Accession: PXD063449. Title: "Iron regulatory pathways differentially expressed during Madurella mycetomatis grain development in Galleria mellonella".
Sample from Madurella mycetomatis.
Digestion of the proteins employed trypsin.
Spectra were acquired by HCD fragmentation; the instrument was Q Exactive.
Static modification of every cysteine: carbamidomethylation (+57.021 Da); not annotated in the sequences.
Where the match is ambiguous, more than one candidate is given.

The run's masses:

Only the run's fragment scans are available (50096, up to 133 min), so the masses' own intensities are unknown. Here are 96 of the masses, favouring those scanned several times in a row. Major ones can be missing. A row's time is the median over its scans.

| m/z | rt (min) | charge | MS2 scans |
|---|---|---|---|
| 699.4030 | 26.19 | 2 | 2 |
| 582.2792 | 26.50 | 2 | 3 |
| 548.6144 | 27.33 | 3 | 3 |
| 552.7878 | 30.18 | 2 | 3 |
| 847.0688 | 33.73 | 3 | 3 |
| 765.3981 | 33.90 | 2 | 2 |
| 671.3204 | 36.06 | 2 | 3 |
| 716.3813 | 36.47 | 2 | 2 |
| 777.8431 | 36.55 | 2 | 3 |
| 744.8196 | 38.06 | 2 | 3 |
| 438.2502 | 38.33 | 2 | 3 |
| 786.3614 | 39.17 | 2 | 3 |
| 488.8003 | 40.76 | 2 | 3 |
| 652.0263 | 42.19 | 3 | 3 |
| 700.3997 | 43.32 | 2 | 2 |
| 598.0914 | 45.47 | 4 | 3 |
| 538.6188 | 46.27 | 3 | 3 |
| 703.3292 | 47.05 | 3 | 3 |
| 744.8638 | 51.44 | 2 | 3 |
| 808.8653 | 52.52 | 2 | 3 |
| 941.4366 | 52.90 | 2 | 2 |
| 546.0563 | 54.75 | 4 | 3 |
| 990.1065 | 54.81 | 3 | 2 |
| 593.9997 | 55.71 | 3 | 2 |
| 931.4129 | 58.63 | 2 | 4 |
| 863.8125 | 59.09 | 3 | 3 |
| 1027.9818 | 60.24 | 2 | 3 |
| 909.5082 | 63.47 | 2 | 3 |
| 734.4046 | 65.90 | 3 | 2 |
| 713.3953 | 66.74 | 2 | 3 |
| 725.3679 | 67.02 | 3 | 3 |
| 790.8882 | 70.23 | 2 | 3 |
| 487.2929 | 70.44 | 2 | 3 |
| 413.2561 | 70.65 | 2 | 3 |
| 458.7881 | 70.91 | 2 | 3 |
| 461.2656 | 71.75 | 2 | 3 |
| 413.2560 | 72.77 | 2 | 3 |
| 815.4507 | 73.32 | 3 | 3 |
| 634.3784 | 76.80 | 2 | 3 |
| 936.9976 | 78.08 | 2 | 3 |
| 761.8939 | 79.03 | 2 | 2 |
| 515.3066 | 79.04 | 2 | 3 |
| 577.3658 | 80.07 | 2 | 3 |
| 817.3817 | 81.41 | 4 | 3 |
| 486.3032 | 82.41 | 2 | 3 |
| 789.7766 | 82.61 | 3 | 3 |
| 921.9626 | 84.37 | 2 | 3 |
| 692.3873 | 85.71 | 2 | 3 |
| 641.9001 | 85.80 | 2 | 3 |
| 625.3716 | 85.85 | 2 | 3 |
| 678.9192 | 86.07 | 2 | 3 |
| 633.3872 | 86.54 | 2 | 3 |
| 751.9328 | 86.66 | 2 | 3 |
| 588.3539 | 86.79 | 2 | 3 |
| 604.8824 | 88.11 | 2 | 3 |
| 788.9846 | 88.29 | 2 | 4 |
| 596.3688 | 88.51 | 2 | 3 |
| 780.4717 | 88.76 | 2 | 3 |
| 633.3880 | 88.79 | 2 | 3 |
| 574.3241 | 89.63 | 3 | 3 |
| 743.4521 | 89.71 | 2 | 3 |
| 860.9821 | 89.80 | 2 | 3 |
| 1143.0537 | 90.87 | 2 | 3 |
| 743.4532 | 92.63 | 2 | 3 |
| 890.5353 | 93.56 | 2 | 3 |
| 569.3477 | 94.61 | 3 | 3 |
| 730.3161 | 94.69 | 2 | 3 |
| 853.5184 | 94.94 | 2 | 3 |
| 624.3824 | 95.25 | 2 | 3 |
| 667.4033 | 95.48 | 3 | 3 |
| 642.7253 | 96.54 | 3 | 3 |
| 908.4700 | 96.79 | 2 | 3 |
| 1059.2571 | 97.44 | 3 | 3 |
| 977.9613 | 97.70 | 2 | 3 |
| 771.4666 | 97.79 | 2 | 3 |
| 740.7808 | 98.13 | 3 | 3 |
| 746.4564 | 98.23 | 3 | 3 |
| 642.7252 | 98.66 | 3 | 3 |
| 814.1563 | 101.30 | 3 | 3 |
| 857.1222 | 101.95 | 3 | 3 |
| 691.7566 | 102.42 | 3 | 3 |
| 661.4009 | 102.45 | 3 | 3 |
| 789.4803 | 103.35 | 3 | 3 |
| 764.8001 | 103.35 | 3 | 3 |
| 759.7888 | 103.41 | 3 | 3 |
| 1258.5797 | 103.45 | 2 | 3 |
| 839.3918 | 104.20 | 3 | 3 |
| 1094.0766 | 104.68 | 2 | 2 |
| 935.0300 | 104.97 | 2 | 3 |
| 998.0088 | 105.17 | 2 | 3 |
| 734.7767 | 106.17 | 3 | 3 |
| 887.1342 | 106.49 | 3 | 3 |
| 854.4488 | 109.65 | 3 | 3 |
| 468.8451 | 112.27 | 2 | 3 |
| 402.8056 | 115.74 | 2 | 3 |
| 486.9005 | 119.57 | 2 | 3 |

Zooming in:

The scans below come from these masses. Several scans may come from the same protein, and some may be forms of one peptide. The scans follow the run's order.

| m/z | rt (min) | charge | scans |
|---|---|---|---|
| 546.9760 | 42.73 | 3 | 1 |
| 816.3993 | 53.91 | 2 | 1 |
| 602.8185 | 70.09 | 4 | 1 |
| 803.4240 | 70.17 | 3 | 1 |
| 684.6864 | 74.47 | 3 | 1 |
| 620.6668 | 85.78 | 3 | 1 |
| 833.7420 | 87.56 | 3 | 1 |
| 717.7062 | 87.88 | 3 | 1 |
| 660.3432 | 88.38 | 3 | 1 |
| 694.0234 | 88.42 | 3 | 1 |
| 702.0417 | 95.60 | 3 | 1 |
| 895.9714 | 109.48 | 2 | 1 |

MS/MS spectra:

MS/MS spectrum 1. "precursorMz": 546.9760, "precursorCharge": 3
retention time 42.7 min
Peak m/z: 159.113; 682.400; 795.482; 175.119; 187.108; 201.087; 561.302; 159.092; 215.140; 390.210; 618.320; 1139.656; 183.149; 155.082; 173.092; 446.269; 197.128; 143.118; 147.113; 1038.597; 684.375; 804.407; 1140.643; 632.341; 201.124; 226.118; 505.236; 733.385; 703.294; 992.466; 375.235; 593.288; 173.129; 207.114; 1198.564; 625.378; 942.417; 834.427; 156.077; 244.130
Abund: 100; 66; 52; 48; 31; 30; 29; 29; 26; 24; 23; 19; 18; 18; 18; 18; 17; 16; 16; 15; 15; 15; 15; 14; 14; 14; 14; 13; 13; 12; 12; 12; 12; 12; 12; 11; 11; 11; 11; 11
Ion assignments:
159.11	a2
173.09	int AE-CO
173.13	int SL-CO
175.12	y1
187.11	b2
197.13	int IT-H2O
201.09	int AE
201.12	int SL
215.14	int IT
244.13	int DK
375.24	y3
625.38	y5
682.40	y6
795.48	y7
1038.60	y9
1139.66	y10
Best match: SVAEITDKLGLHSLR
Probability: 0.99
Protein: ADP-ribosylation factor (MMYC01_203001, A0A175W7B7)

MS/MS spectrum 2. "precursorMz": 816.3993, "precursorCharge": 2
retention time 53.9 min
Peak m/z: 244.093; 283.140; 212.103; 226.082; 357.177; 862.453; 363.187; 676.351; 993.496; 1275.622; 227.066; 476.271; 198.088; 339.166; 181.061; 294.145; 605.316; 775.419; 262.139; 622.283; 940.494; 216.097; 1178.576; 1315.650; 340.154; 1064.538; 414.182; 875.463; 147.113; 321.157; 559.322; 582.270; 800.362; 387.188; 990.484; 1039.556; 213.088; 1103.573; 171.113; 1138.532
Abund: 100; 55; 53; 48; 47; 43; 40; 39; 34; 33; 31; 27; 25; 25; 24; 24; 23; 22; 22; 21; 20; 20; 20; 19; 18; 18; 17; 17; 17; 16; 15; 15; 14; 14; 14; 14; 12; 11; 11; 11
Ion assignments:
147.11	y1
171.11	int VA
212.10	int PN
216.10	a2
226.08	b2-H2O
227.07	b2-NH3
244.09	b2
262.14	y2
283.14	int PNA
339.17	b3-H2O
340.15	b3-NH3
357.18	b3
363.19	y3
387.19	int SVAE
414.18	int PNAM
476.27	y4
605.32	y5
622.28	b6-NH3
676.35	y6
775.42	y7
862.45	y8
993.50	y9
1064.54	y10
1138.53	b11-H2O
1178.58	y11
1275.62	y12
Best match: QDLPNAMSVAEITDK
Probability: 0.99
Protein: ADP-ribosylation factor (MMYC01_203001, A0A175W7B7)

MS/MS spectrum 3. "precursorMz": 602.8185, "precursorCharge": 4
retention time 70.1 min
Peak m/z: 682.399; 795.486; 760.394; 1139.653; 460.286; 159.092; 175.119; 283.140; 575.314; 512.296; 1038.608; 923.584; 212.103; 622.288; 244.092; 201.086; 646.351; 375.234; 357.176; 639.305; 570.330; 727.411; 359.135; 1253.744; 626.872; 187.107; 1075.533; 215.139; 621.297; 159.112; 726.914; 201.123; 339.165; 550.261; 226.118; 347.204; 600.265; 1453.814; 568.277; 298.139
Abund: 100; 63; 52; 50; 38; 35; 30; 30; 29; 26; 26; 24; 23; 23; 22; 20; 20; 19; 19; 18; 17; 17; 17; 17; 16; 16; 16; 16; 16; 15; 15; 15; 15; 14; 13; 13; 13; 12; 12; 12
Against scan 1, the neutral mass is about 769.34 Da heavier. Shared peaks include that scan's y1, y3, y6, y7, y9 and y10.
Ion assignments:
159.11	int SV-CO
175.12	y1
187.11	int SV
201.09	int AE
201.12	int SL
212.10	int PN
215.14	int IT
244.09	b2
283.14	int PNA
339.17	b3-H2O
357.18	b3
375.23	y3
512.30	y4
550.26	b5-H2O
568.28	b5
570.33	y10++
621.30	b6-H2O
622.29	b6-NH3
626.87	y11++
639.31	b6
682.40	y6
726.91	y13++
727.41	y13++ 13C
795.49	y7
923.58	y8
1038.61	y9
1139.65	y10
Best match: QDLPNAMSVAEITDKLGLHSLR
Probability: 0.99
Protein: ADP-ribosylation factor (MMYC01_203001, A0A175W7B7)

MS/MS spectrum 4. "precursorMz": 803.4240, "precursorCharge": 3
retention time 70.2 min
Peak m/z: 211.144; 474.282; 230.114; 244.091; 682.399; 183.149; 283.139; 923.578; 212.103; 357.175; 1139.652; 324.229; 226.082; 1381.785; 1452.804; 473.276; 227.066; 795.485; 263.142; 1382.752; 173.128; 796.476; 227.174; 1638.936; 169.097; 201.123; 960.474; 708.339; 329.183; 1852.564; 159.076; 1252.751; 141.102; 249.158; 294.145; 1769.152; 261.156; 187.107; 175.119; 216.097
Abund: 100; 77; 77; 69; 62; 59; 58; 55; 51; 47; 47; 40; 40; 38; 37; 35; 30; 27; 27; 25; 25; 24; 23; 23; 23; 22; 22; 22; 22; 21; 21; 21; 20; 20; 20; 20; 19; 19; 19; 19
The same neutral mass as scan 3, in a different charge state and at about the same time. Recurring here: scan 3's b2, b3, y1, y6, y7, y8 and y10.
Ion assignments:
175.12	y1
216.10	a2
226.08	b2-H2O
227.07	b2-NH3
244.09	b2
283.14	int PNA
329.18	a3
357.18	b3
682.40	y6
795.49	y7
923.58	y8
1139.65	y10
1252.75	y11
1381.79	y12
1452.80	y13
1638.94	y15
Best match: QDLPNAMSVAEITDKLGLHSLR
Probability: 0.99
Protein: ADP-ribosylation factor (MMYC01_203001, A0A175W7B7)

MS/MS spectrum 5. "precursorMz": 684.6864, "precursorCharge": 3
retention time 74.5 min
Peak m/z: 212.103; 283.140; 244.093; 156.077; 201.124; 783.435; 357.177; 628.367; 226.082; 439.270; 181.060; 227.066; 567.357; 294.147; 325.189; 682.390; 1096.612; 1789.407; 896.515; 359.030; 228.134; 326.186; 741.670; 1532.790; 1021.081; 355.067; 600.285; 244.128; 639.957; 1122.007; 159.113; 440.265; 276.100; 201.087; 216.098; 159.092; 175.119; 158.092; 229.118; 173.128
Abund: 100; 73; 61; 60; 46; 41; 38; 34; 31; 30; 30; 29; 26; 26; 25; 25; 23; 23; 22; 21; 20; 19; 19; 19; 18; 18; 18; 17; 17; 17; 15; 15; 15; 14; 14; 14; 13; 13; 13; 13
Relative to scan 3, the neutral mass is about 356.21 Da lighter. The peaks in common include that scan's b2 and b3. Shifted by that mass: scan 3's y6 to 326.19 (y3 here), y7 to 439.27 (y4 here), y9 to 682.39 (y6 here), y10 to 783.44 (y7 here).
Ion assignments:
156.08	y1
216.10	a2
226.08	b2-H2O
227.07	b2-NH3
244.09	b2
283.14	int PNA
325.19	int LPN
326.19	y3
357.18	b3
439.27	y4
567.36	y5
600.29	int PNAMSV
682.39	y6
783.44	y7
896.52	y8
1096.61	y10
Best match: QDLPNAMSVAEITDKLGLH
Probability: 0.99
Protein: ADP-ribosylation factor (MMYC01_203001, A0A175W7B7)

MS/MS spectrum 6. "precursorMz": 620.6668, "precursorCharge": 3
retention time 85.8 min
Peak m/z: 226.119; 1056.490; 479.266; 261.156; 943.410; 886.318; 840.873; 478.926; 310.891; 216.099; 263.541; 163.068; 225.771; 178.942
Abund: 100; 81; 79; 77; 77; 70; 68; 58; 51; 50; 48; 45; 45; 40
Ion assignments:
216.10	a2
261.16	y2
479.27	y4
943.41	b8
1056.49	b9
Best match: NEDELRDALLLVFANK
Probability: 0.90
Protein: ADP-ribosylation factor (MMYC01_203001, A0A175W7B7)

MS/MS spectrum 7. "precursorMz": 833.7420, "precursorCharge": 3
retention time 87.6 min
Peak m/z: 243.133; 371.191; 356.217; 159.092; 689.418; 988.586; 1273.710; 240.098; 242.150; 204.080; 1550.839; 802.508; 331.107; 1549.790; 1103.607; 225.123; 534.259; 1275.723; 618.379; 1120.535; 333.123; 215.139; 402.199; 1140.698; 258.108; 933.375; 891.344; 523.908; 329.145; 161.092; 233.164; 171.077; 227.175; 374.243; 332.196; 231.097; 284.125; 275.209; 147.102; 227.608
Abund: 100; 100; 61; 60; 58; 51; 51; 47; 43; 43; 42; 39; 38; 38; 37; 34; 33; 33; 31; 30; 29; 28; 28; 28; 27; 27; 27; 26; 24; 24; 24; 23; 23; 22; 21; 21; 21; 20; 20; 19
Ion assignments:
159.09	immonium W
161.09	a2
171.08	b2-H2O
275.21	y2
331.11	b3-H2O
333.12	int TCA
618.38	y5
689.42	y6
802.51	y7
988.59	y8
1103.61	y9
1273.71	y11
Best match: STCATSGDGLFEGLDWLATEIKK
Probability: 0.90
Protein: ADP-ribosylation factor (MMYC01_203001, A0A175W7B7)

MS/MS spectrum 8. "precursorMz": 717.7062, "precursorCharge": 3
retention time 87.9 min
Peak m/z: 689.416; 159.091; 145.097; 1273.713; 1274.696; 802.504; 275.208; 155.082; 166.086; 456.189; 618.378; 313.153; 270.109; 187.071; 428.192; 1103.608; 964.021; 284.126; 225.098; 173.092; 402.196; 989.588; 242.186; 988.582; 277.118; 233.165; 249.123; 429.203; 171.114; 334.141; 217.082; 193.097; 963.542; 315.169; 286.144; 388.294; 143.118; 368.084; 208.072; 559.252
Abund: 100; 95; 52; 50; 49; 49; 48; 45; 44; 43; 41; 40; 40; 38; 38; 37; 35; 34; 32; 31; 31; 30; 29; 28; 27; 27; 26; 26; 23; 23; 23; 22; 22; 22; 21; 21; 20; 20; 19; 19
Compared with scan 7, this peptide measures about 348.11 Da lighter. Shared peaks include that scan's y2, y5, y6, y7, y8, y9 and y11.
Ion assignments:
143.12	int GL-CO
145.10	a2
155.08	b2-H2O
159.09	immonium W
171.11	int GL
173.09	b2
187.07	int EG
242.19	int IK
249.12	int FE-CO
275.21	y2
277.12	int FE
334.14	int FEG
388.29	y3
618.38	y5
689.42	y6
802.50	y7
988.58	y8
989.59	y8 13C
1103.61	y9
1273.71	y11
Best match: ATSGDGLFEGLDWLATEIKK
Probability: 0.90
Protein: ADP-ribosylation factor (MMYC01_203001, A0A175W7B7)

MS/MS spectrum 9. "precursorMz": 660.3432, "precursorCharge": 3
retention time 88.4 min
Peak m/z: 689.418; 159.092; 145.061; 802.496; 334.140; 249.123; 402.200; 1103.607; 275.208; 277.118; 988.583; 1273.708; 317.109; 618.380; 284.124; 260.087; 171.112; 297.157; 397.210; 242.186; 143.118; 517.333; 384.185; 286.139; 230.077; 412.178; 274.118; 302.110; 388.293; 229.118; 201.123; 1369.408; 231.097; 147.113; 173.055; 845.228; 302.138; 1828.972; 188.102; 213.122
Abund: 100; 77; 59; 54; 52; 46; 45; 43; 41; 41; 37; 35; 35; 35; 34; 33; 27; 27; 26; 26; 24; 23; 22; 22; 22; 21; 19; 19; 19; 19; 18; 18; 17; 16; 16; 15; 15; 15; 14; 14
Against scan 8, this peptide measures about 172.09 Da lighter. Recurring here: scan 8's y2, y3, y5, y6, y7, y8, y9 and y11.
Ion assignments:
143.12	int GL-CO
145.06	b2
147.11	y1
159.09	immonium W
171.11	int GL
173.06	int GD
201.12	int LD-CO
229.12	int LD
230.08	int GDG
231.10	int TE
242.19	int IK
249.12	int FE-CO
260.09	b3
275.21	y2
277.12	int FE
286.14	int DGL
317.11	b4
334.14	int FEG
388.29	y3
412.18	b5-H2O
517.33	y4
618.38	y5
689.42	y6
802.50	y7
988.58	y8
1103.61	y9
1273.71	y11
Best match: SGDGLFEGLDWLATEIKK
Probability: 0.99
Protein: ADP-ribosylation factor (MMYC01_203001, A0A175W7B7)

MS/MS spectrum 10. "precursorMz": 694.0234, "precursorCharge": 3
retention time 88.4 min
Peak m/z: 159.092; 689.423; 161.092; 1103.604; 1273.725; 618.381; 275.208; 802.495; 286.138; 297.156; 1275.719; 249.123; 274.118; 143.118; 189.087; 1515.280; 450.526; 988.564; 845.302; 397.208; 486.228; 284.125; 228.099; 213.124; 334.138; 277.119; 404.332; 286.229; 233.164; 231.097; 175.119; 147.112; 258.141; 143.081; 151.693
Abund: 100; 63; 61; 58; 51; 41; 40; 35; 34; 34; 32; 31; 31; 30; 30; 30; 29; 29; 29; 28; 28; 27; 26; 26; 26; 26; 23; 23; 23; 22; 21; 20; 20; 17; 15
Against scan 8, the neutral mass is about 71.05 Da lighter. Recurring here: scan 8's y2, y5, y6, y7, y8, y9 and y11.
Ion assignments:
147.11	y1
159.09	immonium W
161.09	a2
189.09	b2
228.10	b3-H2O
231.10	int TE
249.12	int FE-CO
275.21	y2
277.12	int FE
286.14	int DGL
334.14	int FEG
618.38	y5
689.42	y6
802.50	y7
988.56	y8
1103.60	y9
1273.73	y11
Best match: TSGDGLFEGLDWLATEIKK
Probability: 0.99
Protein: ADP-ribosylation factor (MMYC01_203001, A0A175W7B7)

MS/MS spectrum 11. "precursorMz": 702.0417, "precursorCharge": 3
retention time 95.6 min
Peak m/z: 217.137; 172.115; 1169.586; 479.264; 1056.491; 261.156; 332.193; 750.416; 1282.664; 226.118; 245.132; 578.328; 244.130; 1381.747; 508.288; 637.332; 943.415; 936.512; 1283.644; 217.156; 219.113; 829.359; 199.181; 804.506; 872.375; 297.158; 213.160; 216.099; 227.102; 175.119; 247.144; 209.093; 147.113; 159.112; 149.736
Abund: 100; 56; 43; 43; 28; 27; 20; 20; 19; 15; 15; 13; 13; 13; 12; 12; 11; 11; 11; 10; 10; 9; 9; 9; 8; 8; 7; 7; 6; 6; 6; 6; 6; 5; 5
Ion assignments:
147.11	y1
213.16	int LV
217.14	a2
219.11	int FA
244.13	y2-NH3
245.13	b2
247.14	int VF
261.16	y2
332.19	y3
479.26	y4
578.33	y5
804.51	y7
Best match: MLNEDELRDALLLVFANK
Probability: 0.90
Protein: ADP-ribosylation factor (MMYC01_203001, A0A175W7B7)

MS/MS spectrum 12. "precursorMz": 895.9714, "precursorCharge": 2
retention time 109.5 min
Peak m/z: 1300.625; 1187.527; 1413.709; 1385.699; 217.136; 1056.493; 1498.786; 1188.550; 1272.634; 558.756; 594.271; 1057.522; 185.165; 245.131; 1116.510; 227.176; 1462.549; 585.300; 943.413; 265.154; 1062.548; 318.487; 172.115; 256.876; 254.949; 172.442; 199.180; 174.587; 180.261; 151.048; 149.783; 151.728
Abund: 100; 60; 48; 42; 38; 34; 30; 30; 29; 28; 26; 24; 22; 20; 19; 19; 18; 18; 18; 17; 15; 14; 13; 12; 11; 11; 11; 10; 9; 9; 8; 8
Ion assignments:
199.18	int LL-CO
217.14	a2
227.18	int LL
245.13	b2
265.15	y2
558.76	b9++
594.27	b10++
1116.51	b9
1187.53	b10
1272.63	a11
1300.63	b11
1413.71	b12
Best match: MLNEDELRDALLLVF
Probability: 0.85
Protein: ADP-ribosylation factor (MMYC01_203001, A0A175W7B7)

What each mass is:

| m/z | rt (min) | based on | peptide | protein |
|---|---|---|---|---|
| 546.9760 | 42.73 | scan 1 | SVAEITDKLGLHSLR | ADP-ribosylation factor (A0A175W7B7) |
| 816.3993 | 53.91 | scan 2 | QDLPNAMSVAEITDK | ADP-ribosylation factor (A0A175W7B7) |
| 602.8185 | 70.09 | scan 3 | QDLPNAMSVAEITDKLGLHSLR | ADP-ribosylation factor (A0A175W7B7) |
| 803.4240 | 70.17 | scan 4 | QDLPNAMSVAEITDKLGLHSLR | ADP-ribosylation factor (A0A175W7B7) |
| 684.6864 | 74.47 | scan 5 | QDLPNAMSVAEITDKLGLH | ADP-ribosylation factor (A0A175W7B7) |
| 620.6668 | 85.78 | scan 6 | NEDELRDALLLVFANK | ADP-ribosylation factor (A0A175W7B7) |
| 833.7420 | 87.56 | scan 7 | STCATSGDGLFEGLDWLATEIKK | ADP-ribosylation factor (A0A175W7B7) |
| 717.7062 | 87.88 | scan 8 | ATSGDGLFEGLDWLATEIKK | ADP-ribosylation factor (A0A175W7B7) |
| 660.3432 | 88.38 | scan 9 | SGDGLFEGLDWLATEIKK | ADP-ribosylation factor (A0A175W7B7) |
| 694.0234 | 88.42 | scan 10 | TSGDGLFEGLDWLATEIKK | ADP-ribosylation factor (A0A175W7B7) |
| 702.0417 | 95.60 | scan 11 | MLNEDELRDALLLVFANK | ADP-ribosylation factor (A0A175W7B7) |
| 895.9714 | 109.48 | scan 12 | MLNEDELRDALLLVF | ADP-ribosylation factor (A0A175W7B7) |

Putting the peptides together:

- Scans 1, 2, 3, 4, 5, 6, 7, 8, 9, 10, 11 and 12: 11 peptides of ADP-ribosylation factor (MMYC01_203001, A0A175W7B7). These scans cover residues 113-152 and 160-182 of its 184 residues.